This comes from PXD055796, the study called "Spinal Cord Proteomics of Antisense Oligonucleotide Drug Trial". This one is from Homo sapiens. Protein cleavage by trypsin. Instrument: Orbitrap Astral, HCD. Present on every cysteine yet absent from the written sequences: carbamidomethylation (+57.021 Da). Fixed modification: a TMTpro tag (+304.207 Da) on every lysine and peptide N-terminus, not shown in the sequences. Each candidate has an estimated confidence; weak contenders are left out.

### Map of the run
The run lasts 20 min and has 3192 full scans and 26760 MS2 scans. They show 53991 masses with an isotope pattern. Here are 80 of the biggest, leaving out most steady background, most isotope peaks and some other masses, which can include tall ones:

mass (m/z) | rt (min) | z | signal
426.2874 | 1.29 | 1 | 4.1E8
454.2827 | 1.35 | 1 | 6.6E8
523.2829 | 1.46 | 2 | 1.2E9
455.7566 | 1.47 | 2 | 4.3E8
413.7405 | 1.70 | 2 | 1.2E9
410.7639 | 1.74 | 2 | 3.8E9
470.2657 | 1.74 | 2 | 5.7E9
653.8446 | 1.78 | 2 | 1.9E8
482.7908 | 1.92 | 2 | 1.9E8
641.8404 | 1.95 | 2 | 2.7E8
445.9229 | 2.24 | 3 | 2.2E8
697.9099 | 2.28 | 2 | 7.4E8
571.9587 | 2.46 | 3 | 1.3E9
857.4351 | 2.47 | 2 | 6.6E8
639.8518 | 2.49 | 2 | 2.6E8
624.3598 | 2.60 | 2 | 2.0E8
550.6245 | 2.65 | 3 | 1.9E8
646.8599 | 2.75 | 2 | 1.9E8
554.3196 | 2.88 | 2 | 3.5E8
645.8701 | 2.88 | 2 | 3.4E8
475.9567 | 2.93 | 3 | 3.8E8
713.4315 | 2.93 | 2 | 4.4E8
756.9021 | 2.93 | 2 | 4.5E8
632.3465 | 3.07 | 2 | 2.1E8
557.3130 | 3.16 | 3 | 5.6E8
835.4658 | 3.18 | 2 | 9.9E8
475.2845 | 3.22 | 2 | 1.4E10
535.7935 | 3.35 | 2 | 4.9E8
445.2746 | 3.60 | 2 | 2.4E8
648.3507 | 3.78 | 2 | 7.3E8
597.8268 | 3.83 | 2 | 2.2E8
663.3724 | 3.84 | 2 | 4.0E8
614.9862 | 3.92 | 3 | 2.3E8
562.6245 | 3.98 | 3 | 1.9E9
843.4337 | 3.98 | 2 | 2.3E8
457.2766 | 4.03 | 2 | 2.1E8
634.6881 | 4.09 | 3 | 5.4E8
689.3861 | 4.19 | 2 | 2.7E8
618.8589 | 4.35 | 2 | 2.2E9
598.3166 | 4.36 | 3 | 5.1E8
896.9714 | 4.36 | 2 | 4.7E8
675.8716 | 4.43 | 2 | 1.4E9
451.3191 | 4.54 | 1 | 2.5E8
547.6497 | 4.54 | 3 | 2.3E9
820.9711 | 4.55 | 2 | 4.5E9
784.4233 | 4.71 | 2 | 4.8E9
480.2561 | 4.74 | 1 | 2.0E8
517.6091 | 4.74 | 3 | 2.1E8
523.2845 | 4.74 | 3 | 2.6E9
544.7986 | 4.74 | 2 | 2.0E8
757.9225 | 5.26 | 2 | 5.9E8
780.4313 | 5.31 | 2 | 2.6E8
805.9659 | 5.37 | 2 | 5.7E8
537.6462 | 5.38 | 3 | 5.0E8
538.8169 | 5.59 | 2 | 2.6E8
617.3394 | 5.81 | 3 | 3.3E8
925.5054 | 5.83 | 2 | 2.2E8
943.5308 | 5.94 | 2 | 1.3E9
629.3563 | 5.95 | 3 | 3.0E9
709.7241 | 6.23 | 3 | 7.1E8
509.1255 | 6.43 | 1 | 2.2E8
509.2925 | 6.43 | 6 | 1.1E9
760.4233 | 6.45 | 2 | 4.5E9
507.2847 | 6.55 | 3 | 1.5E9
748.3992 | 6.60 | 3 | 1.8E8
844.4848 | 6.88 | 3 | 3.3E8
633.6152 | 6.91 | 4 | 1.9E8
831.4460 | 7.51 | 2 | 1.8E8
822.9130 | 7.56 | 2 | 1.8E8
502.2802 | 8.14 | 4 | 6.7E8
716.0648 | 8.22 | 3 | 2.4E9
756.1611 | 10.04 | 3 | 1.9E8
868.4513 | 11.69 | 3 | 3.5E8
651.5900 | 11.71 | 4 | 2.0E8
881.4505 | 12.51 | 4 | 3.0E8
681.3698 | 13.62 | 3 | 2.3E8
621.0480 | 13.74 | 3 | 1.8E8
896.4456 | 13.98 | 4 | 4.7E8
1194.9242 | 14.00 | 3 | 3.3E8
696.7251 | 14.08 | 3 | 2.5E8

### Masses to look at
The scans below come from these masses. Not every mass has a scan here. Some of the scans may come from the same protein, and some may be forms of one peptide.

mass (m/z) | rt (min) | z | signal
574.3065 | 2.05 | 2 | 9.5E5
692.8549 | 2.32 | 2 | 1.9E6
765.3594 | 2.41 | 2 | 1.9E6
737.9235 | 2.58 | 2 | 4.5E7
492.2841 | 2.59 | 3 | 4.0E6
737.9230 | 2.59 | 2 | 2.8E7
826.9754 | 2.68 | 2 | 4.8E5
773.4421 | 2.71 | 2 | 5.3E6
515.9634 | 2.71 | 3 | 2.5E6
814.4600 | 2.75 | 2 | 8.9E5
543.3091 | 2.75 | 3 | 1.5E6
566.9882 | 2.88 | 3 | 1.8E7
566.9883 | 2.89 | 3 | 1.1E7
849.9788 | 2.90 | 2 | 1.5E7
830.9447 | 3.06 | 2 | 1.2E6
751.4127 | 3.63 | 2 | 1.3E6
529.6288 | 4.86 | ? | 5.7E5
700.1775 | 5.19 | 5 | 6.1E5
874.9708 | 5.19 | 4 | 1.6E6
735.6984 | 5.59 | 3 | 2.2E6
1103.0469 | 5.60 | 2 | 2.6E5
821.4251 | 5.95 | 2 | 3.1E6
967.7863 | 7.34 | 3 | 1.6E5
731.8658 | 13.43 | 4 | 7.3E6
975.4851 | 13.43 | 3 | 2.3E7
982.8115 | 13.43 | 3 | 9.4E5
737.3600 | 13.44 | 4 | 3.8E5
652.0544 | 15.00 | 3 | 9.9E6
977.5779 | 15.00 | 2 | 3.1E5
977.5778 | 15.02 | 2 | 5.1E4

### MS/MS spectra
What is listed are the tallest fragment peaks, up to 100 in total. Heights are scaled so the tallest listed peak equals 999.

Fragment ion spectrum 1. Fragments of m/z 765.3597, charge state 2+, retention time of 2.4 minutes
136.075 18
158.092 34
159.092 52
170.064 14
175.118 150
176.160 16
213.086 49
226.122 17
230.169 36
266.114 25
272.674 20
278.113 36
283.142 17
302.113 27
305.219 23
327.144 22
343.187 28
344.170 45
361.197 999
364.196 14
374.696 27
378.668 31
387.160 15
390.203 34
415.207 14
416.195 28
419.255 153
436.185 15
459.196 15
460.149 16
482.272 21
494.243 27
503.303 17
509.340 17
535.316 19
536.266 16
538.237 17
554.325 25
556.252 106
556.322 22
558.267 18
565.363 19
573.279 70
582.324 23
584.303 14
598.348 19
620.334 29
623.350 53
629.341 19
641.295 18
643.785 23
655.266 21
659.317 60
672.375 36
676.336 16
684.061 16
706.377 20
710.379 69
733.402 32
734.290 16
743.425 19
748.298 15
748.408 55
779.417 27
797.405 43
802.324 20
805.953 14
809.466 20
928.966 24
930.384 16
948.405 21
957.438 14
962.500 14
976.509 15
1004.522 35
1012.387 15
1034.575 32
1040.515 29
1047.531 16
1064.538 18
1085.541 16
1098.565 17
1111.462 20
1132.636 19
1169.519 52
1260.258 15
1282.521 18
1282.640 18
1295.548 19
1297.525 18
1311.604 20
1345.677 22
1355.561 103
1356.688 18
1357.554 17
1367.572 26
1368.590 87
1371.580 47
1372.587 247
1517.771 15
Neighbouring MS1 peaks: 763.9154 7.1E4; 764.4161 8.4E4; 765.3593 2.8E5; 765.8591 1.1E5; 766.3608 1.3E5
Possible peptides: {"NYQSCPDWR": "firm, 99%"}
Fragment matches: 175.118: y1, 361.197: y2, 573.279: y4, 948.405: y7, 1111.462: y8, 419.255: b1, 582.324: b2, 710.379: b3, 797.405: b4, 957.438: b5, 1169.519: b7, 158.092: y1-NH3, 343.187: y2-H2O, 344.170: y2-NH3, 459.196: y3-NH3, 556.252: y4-NH3, 802.324: y6-H2O, 930.384: y7-H2O, 554.325: a2, 213.086: internal PD, 302.113: internal DW, 460.149: internal SCPD, 136.075: immonium Y, 159.092: immonium W

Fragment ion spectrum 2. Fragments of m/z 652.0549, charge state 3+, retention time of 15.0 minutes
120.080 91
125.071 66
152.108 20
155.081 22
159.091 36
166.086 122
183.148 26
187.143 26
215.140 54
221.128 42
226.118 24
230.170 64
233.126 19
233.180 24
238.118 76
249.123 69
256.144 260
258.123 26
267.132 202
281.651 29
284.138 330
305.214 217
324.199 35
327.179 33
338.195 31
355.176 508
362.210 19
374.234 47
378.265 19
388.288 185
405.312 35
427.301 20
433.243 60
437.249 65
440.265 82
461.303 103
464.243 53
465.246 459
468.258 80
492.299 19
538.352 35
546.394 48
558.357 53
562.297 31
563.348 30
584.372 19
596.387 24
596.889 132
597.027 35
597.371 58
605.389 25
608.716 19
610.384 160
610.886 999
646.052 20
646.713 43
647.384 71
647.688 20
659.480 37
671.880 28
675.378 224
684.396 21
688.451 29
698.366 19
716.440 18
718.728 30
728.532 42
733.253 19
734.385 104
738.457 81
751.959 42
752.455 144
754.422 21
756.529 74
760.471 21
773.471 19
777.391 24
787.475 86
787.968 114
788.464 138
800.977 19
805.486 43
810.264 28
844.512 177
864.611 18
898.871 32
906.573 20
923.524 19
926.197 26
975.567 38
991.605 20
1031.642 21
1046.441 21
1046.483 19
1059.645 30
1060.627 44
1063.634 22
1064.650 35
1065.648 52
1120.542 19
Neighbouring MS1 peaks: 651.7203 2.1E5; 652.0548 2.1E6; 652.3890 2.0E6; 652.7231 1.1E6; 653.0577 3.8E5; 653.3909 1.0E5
Possible peptides: {"CPLLKPWALTF": "firm, 99%"}
Fragment matches: 166.086: y1, 267.132: y2, 734.385: y6, 465.246: b1, 562.297: b2, 675.378: b3, 788.464: b4, 610.886: b5²⁺, 752.455: b7²⁺, 787.968: b8²⁺, 844.512: b9²⁺, 249.123: y2-H2O, 362.210: y3-H2O, 433.243: y4-H2O, 437.249: a1, 647.384: a3, 760.471: a4, 646.052: precursor-H2O³⁺, 187.143: internal LT-CO, 215.140: internal LT, 256.144: internal PW-CO, 258.123: internal WA, 284.138: internal PW, 355.176: internal PWA, 468.258: internal PWAL, 546.394: internal LK, 659.480: internal LLK, 716.440: internal KPW, 756.529: internal PLLK, 787.475: internal KPWA, 120.080: immonium F, 159.091: immonium W, 305.214: intact tag

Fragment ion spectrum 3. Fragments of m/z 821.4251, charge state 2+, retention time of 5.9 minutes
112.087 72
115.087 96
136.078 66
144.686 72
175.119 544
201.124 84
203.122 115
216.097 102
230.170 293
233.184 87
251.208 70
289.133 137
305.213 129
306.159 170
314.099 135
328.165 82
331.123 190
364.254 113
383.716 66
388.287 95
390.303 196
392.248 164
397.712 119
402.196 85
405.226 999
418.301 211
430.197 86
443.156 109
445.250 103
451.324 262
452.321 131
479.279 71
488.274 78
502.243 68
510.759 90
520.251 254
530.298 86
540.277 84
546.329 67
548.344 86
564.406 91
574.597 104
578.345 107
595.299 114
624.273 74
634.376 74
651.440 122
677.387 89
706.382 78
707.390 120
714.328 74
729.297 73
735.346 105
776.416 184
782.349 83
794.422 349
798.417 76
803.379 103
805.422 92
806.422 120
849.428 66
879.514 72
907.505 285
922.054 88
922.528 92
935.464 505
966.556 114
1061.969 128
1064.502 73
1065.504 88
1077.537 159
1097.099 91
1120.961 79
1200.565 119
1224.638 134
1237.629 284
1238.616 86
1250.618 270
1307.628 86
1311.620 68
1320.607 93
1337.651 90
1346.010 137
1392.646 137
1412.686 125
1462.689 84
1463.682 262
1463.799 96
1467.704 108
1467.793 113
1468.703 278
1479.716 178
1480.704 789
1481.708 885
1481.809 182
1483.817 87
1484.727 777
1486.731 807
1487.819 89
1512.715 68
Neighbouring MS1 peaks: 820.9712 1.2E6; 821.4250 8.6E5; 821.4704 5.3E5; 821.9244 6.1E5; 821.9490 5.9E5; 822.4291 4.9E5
Possible peptides: {"SSVESLSQDVMR": "firm, 99%"}
Fragment matches: 175.119: y1, 306.159: y2, 405.226: y3, 520.251: y4, 735.346: y6, 935.464: y8, 1064.502: y9, 1250.618: y11, 392.248: b1, 479.279: b2, 578.345: b3, 707.390: b4, 794.422: b5, 907.505: b6, 1237.629: b9, 289.133: y2-NH3, 502.243: y4-H2O, 776.416: b5-H2O, 364.254: a1, 879.514: a6, 331.123: internal SQD, 112.087: immonium R-NH3, 305.213: intact tag, 1065.504: y9+i

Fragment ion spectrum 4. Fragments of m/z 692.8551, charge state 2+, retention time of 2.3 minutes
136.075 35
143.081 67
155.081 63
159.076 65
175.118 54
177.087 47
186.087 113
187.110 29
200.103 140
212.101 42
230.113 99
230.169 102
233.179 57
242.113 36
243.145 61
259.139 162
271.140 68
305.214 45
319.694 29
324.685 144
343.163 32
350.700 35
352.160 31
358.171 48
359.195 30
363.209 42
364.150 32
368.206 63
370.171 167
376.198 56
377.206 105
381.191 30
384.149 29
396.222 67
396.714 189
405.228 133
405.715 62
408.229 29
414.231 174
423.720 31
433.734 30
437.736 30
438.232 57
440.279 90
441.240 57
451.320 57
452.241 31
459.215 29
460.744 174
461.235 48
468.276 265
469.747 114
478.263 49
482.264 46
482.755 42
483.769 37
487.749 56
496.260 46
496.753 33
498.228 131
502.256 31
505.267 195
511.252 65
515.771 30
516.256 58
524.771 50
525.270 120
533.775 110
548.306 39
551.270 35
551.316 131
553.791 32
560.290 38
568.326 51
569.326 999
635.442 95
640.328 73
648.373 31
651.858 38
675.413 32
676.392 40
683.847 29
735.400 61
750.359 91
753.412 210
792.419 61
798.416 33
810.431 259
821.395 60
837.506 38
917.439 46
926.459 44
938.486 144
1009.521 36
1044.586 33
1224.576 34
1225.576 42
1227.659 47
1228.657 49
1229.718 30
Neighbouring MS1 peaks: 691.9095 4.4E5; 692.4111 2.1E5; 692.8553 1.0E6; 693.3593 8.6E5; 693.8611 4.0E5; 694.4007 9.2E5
Possible peptides: {"YTPSGQAGAAAS": "firm, 99%"}
Fragment matches: 177.087: y2, 917.439: y11, 468.276: b1, 569.326: b2, 753.412: b4, 810.431: b5, 938.486: b6, 1009.521: b7, 159.076: y2-H2O, 230.113: y3-H2O, 358.171: y5-H2O, 551.316: b2-H2O, 648.373: b3-H2O, 735.400: b4-H2O, 792.419: b5-H2O, 440.279: a1, 683.847: precursor-H2O²⁺, 200.103: internal AGA, 242.113: internal PSG, 271.140: internal AGAA, 343.163: internal TPSG, 370.171: internal PSGQ, 498.228: internal PSGQAG, 136.075: immonium Y, 305.214: intact tag

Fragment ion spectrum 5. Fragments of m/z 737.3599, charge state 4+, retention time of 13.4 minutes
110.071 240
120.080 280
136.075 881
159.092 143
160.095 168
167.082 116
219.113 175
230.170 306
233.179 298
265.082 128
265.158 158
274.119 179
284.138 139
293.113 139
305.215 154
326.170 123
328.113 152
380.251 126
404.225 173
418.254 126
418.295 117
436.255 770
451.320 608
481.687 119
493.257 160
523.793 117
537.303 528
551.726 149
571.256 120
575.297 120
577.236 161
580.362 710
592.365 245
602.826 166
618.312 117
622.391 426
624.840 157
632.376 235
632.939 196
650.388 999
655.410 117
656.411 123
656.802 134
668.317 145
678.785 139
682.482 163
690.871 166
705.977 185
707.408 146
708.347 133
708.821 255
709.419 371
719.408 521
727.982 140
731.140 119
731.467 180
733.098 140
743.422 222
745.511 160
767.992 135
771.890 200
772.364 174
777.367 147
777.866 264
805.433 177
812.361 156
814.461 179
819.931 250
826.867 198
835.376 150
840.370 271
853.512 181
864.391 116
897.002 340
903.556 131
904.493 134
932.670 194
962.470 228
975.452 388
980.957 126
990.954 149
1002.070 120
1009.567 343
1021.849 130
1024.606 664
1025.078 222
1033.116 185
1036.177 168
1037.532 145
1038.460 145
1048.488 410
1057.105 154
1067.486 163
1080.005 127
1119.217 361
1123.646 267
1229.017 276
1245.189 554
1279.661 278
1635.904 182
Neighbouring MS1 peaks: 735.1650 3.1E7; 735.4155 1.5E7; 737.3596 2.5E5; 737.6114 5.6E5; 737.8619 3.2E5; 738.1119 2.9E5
Possible peptides: {"MTLSNPSELDELMSEEAYEK and a sodium ion in place of a proton (+21.982 Da), position not fixed by the fragments": "good, 90%"}
Fragment matches: 451.320: y1, 580.362: y2, 743.422: y3, 814.461: y4, 777.866: y10²⁺, 835.376: y11²⁺, 1048.488: y15²⁺, 436.255: b1, 537.303: b2, 650.388: b3, 826.867: y11-NH3²⁺, 990.954: y14-H2O²⁺, 632.376: b3-H2O, 719.408: b4-H2O, 622.391: a3, 733.098: precursor-NH3⁴⁺, 136.075: immonium Y, 305.215: intact tag

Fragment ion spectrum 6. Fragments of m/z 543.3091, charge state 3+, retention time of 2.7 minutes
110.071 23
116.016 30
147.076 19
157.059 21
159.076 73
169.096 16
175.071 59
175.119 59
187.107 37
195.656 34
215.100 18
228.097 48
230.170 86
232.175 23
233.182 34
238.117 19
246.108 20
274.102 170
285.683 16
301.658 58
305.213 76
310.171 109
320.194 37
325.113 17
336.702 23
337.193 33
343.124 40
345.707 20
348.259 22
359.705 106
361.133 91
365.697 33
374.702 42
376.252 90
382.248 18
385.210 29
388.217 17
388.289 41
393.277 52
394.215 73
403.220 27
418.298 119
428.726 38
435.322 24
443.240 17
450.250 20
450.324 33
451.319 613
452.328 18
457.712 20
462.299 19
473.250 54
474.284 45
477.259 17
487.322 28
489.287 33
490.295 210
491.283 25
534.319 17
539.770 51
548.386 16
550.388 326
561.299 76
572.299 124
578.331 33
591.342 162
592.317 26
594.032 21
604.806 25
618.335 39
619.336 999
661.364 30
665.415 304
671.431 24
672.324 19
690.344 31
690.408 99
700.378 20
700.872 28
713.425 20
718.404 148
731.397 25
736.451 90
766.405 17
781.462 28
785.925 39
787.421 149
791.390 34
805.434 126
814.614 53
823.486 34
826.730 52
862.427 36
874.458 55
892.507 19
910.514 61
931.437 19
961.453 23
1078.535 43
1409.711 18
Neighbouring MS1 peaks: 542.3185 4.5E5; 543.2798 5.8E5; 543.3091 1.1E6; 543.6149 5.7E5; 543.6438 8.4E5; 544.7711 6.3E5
Possible peptides: {"ANEVSSADVK": "firm, 99%"}
Fragment matches: 451.319: y1, 550.388: y2, 665.415: y3, 736.451: y4, 823.486: y5, 910.514: y6, 376.252: b1, 490.295: b2, 619.336: b3, 718.404: b4, 805.434: b5, 1078.535: b8, 892.507: y6-H2O, 561.299: y8-NH3²⁺, 787.421: b5-H2O, 874.458: b6-H2O, 348.259: a1, 462.299: a2, 591.342: a3, 690.408: a4, 147.076: internal SS-CO, 157.059: internal SS-H2O, 159.076: internal SA, 169.096: internal VS-H2O, 175.071: internal SS, 187.107: internal VS, 215.100: internal DV, 228.097: internal SSA-H2O, 246.108: internal SSA, 274.102: internal SAD, 361.133: internal SSAD, 305.213: intact tag

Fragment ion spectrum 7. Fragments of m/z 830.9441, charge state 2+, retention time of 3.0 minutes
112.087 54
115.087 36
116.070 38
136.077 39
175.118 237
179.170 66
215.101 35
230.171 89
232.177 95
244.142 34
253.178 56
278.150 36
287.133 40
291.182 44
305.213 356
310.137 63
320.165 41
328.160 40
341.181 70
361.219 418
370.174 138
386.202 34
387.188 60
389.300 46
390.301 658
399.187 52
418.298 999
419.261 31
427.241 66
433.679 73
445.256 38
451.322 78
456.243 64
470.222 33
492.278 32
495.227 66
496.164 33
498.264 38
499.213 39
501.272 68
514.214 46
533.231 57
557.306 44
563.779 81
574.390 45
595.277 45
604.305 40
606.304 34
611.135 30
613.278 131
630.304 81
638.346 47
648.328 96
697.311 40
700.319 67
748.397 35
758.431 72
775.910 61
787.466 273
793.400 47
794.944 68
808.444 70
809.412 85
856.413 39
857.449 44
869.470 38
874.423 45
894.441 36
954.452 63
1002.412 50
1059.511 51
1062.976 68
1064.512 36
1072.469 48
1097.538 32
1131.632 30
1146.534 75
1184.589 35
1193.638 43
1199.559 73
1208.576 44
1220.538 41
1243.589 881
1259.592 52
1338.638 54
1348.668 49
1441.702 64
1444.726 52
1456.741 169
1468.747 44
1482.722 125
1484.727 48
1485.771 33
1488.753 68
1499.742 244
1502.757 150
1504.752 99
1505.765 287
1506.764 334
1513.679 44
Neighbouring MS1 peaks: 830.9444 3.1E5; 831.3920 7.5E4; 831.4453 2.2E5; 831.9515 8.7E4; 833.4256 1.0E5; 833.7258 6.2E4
Possible peptides: {"IPSGQPETADVSR": "firm, 99%"}
Fragment matches: 175.118: y1, 361.219: y3, 648.328: y6, 874.423: y8, 1059.511: y10, 1146.534: y11, 1243.589: y12, 418.298: b1, 787.466: b5, 244.142: y2-H2O, 856.413: y8-H2O, 1468.747: b12-H2O, 390.301: a1, 574.390: a3, 370.174: internal PSGQ, 387.188: internal TADV, 399.187: internal PETA, 514.214: internal PETAD, 613.278: internal PETADV, 112.087: immonium R-NH3, 305.213: intact tag

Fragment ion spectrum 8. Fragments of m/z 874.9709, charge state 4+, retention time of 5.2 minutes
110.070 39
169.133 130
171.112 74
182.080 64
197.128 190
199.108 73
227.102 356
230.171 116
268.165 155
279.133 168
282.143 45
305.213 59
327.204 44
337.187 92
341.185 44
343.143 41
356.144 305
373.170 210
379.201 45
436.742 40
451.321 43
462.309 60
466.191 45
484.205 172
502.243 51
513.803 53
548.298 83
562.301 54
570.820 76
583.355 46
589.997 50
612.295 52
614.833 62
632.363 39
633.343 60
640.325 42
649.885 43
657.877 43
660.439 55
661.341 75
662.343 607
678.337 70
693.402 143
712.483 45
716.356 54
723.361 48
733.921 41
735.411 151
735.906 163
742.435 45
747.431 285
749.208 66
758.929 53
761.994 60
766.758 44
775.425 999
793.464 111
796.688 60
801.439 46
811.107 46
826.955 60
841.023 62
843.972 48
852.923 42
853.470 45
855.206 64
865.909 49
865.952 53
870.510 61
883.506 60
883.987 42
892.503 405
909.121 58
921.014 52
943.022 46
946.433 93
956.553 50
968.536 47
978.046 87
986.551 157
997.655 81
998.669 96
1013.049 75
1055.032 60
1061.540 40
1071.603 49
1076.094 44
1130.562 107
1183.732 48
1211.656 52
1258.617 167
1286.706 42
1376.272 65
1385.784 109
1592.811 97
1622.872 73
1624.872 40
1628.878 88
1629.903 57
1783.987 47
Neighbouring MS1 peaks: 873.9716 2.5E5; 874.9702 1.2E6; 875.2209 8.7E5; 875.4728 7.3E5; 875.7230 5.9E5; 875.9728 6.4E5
Possible peptides: {"AGDNIPEEQPVASTPTTVSDGENKK": "firm, 99%"}
Fragment matches: 451.321: y1, 997.655: y3, 1183.732: y5, 649.885: y6²⁺, 1385.784: y7, 693.402: y7²⁺, 793.464: y9²⁺, 843.972: y10²⁺, 1783.987: y11, 892.503: y11²⁺, 943.022: y12²⁺, 986.551: y13²⁺, 1071.603: y15²⁺, 548.298: b3, 662.343: b4, 775.425: b5, 1130.562: b8, 1258.617: b9, 583.355: y5-H2O²⁺, 733.921: y8-H2O²⁺, 883.506: y11-H2O²⁺, 883.987: y11-NH3²⁺, 978.046: y13-NH3²⁺, 1013.049: y14-H2O²⁺, 747.431: a5, 268.165: internal PVA, 356.144: internal PEE, 484.205: internal PEEQ, 305.213: intact tag

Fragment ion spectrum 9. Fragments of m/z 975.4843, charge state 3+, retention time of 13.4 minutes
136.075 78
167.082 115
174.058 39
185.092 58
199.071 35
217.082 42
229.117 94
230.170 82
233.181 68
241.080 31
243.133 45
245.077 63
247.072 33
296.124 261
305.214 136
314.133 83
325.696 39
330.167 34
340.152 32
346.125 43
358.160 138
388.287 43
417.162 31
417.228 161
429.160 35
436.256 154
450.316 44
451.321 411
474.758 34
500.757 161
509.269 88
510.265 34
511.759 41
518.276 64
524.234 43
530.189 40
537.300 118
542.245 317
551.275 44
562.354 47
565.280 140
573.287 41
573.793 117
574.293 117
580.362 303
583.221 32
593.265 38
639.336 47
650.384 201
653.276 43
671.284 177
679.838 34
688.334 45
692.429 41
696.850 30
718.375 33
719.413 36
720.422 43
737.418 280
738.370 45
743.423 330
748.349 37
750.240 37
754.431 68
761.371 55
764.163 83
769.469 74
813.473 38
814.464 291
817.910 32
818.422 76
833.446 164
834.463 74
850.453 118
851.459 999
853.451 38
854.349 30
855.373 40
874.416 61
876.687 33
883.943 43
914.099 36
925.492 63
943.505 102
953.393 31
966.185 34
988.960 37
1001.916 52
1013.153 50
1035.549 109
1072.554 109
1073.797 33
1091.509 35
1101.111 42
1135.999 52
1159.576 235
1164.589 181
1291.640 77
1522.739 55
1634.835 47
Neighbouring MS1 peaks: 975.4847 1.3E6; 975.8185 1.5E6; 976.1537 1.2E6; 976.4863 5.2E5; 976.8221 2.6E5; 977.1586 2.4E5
Against scan 5, the neutral mass is about 21.98 Da lighter. Shared peaks include that scan's b1, b2, b3, y1, y2, y3 and y4.
Possible peptides: {"MTLSNPSELDELMSEEAYEK": "firm, 99%"}
Fragment matches: 451.321: y1, 580.362: y2, 743.423: y3, 814.464: y4, 943.505: y5, 1072.554: y6, 1159.576: y7, 988.960: y14²⁺, 436.256: b1, 537.300: b2, 650.384: b3, 737.418: b4, 851.459: b5, 1035.549: b7, 1164.589: b8, 1634.835: b12, 562.354: y2-H2O, 925.492: y5-H2O, 719.413: b4-H2O, 833.446: b5-H2O, 167.082: internal PS-H2O, 185.092: internal PS, 199.071: internal SE-H2O, 217.082: internal SE, 229.117: internal LD, 243.133: internal EL, 245.077: internal DE, 296.124: internal PSE-H2O, 314.133: internal PSE, 330.167: internal SEL, 340.152: internal ELD-H2O, 346.125: internal SEE, 358.160: internal ELD, 417.162: internal SEEA, 542.245: internal PSELD, 671.284: internal PSELDE, 136.075: immonium Y, 305.214: intact tag

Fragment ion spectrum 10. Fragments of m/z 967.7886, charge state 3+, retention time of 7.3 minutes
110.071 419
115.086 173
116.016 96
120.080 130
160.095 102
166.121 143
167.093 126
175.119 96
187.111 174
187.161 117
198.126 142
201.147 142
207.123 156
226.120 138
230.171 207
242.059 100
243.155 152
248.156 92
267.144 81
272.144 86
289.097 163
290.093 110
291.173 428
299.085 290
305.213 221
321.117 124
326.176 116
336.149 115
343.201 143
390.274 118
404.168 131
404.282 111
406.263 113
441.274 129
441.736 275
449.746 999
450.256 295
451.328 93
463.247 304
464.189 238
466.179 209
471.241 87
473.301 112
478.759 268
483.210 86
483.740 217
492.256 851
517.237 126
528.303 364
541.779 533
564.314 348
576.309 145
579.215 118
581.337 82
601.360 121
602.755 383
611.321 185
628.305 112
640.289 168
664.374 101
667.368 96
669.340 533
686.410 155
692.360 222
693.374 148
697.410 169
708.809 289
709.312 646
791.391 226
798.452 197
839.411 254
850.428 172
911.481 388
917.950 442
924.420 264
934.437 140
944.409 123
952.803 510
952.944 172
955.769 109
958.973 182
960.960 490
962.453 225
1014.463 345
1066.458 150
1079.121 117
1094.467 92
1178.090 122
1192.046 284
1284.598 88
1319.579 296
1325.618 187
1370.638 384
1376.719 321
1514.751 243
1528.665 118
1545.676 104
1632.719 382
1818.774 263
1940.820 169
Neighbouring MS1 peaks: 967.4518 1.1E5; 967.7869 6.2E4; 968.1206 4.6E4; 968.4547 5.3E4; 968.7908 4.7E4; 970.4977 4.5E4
Possible peptides: {"VCQPHGVWSEPPQCLEIDECR isolated at M+1": "firm, 99%"}
Fragment matches: 175.119: y1, 464.189: y3, 579.215: y4, 934.437: y7, 1094.467: y8, 1319.579: y10, 708.809: y11²⁺, 1545.676: y12, 1632.719: y13, 1818.774: y14, 404.282: b1, 564.314: b2, 692.360: b3, 492.256: b6²⁺, 791.391: b11²⁺, 602.755: y9-H2O²⁺, 1528.665: y12-NH3, 483.740: b6-NH3²⁺, 669.340: b9-H2O²⁺, 664.374: a3, 471.241: internal LEID, 110.071: immonium H, 305.213: intact tag, 709.312: y11²⁺+i

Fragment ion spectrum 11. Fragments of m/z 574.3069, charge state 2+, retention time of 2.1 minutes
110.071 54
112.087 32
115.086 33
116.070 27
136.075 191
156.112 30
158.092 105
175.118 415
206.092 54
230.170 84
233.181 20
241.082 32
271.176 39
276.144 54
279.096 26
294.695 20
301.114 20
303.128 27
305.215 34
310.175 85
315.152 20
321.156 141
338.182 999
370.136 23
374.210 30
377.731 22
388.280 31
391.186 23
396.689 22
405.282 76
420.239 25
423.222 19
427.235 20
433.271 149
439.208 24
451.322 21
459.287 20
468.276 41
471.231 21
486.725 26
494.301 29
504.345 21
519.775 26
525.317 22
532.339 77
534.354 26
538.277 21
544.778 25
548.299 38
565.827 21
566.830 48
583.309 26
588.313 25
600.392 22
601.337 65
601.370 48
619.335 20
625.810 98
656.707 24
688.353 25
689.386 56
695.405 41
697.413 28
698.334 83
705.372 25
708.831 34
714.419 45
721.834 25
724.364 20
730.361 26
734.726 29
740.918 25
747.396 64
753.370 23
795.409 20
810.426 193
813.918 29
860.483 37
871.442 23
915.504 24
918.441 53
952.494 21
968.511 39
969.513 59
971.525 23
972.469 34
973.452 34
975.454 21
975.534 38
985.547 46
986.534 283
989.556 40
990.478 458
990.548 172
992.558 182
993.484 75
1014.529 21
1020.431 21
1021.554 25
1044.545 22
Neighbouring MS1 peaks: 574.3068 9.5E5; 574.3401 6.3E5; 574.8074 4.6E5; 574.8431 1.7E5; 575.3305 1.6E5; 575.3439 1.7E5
Possible peptides: unknown

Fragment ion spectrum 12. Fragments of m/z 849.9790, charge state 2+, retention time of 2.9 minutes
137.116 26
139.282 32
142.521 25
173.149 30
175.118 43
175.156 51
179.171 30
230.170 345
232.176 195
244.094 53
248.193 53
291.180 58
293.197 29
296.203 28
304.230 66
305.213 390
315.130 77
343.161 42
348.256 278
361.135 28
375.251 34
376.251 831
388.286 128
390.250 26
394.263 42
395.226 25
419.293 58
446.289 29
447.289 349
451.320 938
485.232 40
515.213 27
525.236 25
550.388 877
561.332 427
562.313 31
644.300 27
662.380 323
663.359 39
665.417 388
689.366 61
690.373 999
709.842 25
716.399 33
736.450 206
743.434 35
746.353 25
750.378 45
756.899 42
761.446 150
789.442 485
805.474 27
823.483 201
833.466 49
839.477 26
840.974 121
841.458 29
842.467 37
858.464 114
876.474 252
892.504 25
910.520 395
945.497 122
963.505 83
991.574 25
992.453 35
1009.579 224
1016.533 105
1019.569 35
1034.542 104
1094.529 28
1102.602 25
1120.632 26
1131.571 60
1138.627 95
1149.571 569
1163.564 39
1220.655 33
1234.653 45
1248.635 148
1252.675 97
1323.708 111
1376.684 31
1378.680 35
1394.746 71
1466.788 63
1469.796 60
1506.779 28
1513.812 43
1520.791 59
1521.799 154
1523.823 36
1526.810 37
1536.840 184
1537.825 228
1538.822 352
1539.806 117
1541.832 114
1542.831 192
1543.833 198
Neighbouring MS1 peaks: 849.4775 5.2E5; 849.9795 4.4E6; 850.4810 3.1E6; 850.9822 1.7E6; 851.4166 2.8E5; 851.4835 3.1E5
Compared with scan 6, the neutral mass is about 71.04 Da heavier. Recurring here: that scan's b1, y1, y2, y3, y4, y5 and y6. Moved by the same mass: that scan's b2 to 561.332 (b3 here), b3 to 690.373 (b4 here), b4 to 789.442 (b5 here), b5 to 876.474 (b6 here), b8 to 1149.571 (b9 here).
Possible peptides: {"AANEVSSADVK": "firm, 99%"}
Fragment matches: 451.320: y1, 550.388: y2, 665.417: y3, 736.450: y4, 823.483: y5, 910.520: y6, 1009.579: y7, 1138.627: y8, 1252.675: y9, 1323.708: y10, 376.251: b1, 447.289: b2, 561.332: b3, 690.373: b4, 789.442: b5, 876.474: b6, 963.505: b7, 1034.542: b8, 1149.571: b9, 1248.635: b10, 805.474: y5-H2O, 892.504: y6-H2O, 991.574: y7-H2O, 1234.653: y9-H2O, 858.464: b6-H2O, 945.497: b7-H2O, 1016.533: b8-H2O, 1131.571: b9-H2O, 348.256: a1, 419.293: a2, 662.380: a4, 761.446: a5, 840.974: precursor-H2O²⁺, 841.458: precursor-NH3²⁺, 244.094: internal NE, 315.130: internal ANE, 343.161: internal NEV, 361.135: internal SSAD, 305.213: intact tag

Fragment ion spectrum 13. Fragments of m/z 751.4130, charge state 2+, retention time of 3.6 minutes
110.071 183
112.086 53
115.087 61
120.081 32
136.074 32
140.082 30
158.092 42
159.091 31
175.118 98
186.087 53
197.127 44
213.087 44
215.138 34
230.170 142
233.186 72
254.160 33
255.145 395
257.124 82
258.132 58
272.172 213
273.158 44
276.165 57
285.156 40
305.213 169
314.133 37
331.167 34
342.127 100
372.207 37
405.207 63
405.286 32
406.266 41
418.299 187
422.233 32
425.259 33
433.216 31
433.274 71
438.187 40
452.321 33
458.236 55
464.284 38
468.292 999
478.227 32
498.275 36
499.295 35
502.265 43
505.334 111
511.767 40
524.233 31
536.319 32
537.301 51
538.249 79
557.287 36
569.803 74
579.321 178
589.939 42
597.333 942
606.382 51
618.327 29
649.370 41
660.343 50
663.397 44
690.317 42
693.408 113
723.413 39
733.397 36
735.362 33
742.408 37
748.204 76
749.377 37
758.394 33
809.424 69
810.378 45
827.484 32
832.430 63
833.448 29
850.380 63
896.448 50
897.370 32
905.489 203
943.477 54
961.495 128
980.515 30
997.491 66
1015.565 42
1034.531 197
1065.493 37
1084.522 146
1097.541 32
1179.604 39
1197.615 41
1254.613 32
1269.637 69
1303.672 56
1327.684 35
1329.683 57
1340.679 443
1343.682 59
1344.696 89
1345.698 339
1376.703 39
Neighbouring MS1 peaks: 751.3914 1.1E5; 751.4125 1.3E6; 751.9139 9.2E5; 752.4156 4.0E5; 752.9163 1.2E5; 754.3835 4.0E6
Possible peptides: {"LSTSPDEPVPR": "firm, 99%"}
Fragment matches: 175.118: y1, 272.172: y2, 468.292: y4, 597.333: y5, 809.424: y7, 405.207: y7²⁺, 896.448: y8, 997.491: y9, 1084.522: y10, 418.299: b1, 505.334: b2, 606.382: b3, 693.408: b4, 905.489: b6, 1034.531: b7, 1327.684: b10, 158.092: y1-NH3, 254.160: y2-H2O, 255.145: y2-NH3, 579.321: y5-H2O, 742.408: precursor-H2O²⁺, 197.127: internal PV, 213.087: internal PD, 342.127: internal PDE, 538.249: internal PDEPV, 112.086: immonium R-NH3, 305.213: intact tag

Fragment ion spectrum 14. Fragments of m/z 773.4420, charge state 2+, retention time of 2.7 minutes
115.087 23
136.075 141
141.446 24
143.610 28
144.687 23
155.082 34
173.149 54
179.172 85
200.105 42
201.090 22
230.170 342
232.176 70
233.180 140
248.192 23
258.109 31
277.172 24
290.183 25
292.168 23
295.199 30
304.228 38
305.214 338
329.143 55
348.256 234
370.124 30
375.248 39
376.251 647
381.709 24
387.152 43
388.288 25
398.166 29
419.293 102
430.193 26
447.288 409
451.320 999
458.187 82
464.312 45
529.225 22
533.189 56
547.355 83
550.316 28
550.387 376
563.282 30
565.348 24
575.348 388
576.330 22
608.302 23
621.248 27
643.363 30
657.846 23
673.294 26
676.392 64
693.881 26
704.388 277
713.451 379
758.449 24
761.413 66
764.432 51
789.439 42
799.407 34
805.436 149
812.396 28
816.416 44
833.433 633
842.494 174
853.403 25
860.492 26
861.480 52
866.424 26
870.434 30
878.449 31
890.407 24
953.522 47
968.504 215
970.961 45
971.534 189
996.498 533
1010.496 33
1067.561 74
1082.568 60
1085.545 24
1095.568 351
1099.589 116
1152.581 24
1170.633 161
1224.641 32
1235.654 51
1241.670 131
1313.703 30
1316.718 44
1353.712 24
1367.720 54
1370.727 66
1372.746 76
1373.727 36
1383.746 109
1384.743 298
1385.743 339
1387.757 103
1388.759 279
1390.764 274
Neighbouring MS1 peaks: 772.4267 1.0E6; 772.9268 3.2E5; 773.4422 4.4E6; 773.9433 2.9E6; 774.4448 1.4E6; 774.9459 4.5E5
Possible peptides: {"AAQEEYVK": "firm, 99%"}
Fragment matches: 451.320: y1, 550.387: y2, 713.451: y3, 842.494: y4, 971.534: y5, 1099.589: y6, 1170.633: y7, 376.251: b1, 447.288: b2, 575.348: b3, 704.388: b4, 833.433: b5, 996.498: b6, 1095.568: b7, 953.522: y5-H2O, 1082.568: y6-NH3, 348.256: a1, 419.293: a2, 547.355: a3, 676.392: a4, 805.436: a5, 968.504: a6, 764.432: precursor-H2O²⁺, 200.105: internal AQ, 258.109: internal QE, 329.143: internal AQE, 387.152: internal QEE, 458.187: internal AQEE, 136.075: immonium Y, 305.214: intact tag

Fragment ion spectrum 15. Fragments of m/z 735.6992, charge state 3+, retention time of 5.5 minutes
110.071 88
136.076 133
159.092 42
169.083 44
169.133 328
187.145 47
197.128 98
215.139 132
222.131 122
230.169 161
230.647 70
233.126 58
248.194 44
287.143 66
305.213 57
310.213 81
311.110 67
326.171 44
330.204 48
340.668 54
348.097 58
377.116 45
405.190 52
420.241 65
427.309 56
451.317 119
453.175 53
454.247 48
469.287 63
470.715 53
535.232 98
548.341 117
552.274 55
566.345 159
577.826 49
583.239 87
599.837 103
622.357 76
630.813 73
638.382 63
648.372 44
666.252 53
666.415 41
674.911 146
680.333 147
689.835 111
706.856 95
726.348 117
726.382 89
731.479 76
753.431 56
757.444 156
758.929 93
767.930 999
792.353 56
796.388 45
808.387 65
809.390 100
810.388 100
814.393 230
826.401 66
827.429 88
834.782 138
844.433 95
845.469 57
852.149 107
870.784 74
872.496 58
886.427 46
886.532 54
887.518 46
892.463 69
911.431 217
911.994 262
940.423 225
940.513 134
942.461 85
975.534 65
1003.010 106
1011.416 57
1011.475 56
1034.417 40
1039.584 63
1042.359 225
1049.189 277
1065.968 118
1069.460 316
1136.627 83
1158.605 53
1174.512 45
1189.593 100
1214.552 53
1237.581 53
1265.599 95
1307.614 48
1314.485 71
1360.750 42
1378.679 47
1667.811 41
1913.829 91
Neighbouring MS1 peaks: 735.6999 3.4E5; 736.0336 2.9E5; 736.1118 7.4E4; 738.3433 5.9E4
Possible peptides: {"CSQEMEPVITCDK": "firm, 99%"}
Fragment matches: 451.317: y1, 566.345: y2, 726.382: y3, 827.429: y4, 940.513: y5, 1039.584: y6, 1136.627: y7, 552.274: b2, 680.333: b3, 809.390: b4, 940.423: b5, 1069.460: b6, 1265.599: b8, 1378.679: b9, 548.341: y2-H2O, 810.388: y4-NH3, 792.353: b4-NH3

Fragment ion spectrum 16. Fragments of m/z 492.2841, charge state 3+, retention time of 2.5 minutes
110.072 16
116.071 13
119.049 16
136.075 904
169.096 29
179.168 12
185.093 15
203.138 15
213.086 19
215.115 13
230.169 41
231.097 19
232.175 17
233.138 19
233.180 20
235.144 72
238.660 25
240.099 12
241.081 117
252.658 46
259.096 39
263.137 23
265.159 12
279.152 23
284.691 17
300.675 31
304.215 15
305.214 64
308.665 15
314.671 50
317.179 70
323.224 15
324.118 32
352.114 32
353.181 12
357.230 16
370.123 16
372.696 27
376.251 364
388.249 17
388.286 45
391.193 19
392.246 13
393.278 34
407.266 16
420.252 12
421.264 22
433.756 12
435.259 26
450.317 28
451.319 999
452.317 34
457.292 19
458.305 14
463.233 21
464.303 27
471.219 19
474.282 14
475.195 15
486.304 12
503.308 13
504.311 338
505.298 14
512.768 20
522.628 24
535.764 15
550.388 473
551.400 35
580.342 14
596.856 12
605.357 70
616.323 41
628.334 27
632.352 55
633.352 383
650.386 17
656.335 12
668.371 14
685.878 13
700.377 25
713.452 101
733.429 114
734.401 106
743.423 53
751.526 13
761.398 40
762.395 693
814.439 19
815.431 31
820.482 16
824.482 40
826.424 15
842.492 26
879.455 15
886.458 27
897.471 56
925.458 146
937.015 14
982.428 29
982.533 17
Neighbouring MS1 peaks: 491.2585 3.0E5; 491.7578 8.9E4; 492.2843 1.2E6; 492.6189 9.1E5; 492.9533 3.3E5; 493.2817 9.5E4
Against scan 14, the neutral mass is about 71.04 Da lighter. Recurring here: scan 14's b1, y1, y2, y3 and y4. Moved by the same mass: that scan's b3 to 504.311 (b2 here), b4 to 633.352 (b3 here), b5 to 762.395 (b4 here), b6 to 925.458 (b5 here).
Possible peptides: {"AQEEYVK": "firm, 99%"}
Fragment matches: 451.319: y1, 550.388: y2, 713.452: y3, 357.230: y3²⁺, 842.492: y4, 376.251: b1, 504.311: b2, 633.352: b3, 762.395: b4, 925.458: b5, 824.482: y4-H2O, 486.304: b2-H2O, 616.323: b3-NH3, 605.357: a3, 734.401: a4, 235.144: internal YV-CO, 263.137: internal YV, 136.075: immonium Y, 305.214: intact tag

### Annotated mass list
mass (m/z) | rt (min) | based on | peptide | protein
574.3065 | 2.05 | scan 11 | unknown | -
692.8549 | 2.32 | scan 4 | YTPSGQAGAAAS | ALDOA
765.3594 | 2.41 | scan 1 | NYQSCPDWR | CD38
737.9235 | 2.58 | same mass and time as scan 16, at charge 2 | AQEEYVK | ALDOA
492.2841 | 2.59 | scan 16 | AQEEYVK | ALDOA
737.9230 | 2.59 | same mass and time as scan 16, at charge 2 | AQEEYVK | ALDOA
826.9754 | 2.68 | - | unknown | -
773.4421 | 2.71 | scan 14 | AAQEEYVK | ALDOA
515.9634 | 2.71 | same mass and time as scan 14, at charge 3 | AAQEEYVK | ALDOA
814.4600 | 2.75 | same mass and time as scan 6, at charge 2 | ANEVSSADVK | LSAMP
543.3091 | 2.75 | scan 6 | ANEVSSADVK | LSAMP
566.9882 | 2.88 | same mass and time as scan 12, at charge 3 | AANEVSSADVK | LSAMP
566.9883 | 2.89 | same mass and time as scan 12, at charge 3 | AANEVSSADVK | LSAMP
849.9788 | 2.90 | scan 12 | AANEVSSADVK | LSAMP
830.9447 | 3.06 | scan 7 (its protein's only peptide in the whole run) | IPSGQPETADVSR | PRUNE1 (rests on one peptide)
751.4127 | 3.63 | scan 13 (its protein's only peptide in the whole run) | LSTSPDEPVPR | SLC27A6 (rests on one peptide)
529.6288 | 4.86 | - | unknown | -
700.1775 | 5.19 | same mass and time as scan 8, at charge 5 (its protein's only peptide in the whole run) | AGDNIPEEQPVASTPTTVSDGENKK | TMX2 (rests on one peptide)
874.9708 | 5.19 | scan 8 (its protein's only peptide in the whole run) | AGDNIPEEQPVASTPTTVSDGENKK | TMX2 (rests on one peptide)
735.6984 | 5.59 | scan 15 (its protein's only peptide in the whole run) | CSQEMEPVITCDK | SGCE (rests on one peptide)
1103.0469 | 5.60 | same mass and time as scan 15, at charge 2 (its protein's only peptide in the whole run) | CSQEMEPVITCDK | SGCE (rests on one peptide)
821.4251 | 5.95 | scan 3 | SSVESLSQDVMR | VPS52
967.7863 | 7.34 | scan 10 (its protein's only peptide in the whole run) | VCQPHGVWSEPPQCLEIDECR isolated at M+1 | SNED1 (rests on one peptide)
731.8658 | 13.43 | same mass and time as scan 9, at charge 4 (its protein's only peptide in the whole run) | MTLSNPSELDELMSEEAYEK | GCSH (rests on one peptide)
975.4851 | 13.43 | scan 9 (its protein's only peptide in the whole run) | MTLSNPSELDELMSEEAYEK | GCSH (rests on one peptide)
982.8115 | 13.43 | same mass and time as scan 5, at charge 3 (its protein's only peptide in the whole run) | MTLSNPSELDELMSEEAYEK and a sodium ion in place of a proton (+21.982 Da), position not fixed by the fragments | GCSH (rests on one peptide)
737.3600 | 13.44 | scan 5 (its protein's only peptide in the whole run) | MTLSNPSELDELMSEEAYEK with a sodium ion in place of a proton (+21.982 Da) (unlocalised) | GCSH (rests on one peptide)
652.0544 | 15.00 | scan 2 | CPLLKPWALTF | ALDOA
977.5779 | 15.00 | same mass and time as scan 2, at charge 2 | CPLLKPWALTF | ALDOA
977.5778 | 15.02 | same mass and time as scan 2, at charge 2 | CPLLKPWALTF | ALDOA

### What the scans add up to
- Scans 2, 4, 14 and 16: 4 peptides of Fructose-bisphosphate aldolase A (ALDOA, P04075). These scans cover residues 290-300, 323-330 and 343-354 of its 364 residues.
- Scans 6 and 12: 2 peptides of Limbic system-associated membrane protein (LSAMP, Q13449). These scans cover residues 199-209 of its 338 residues.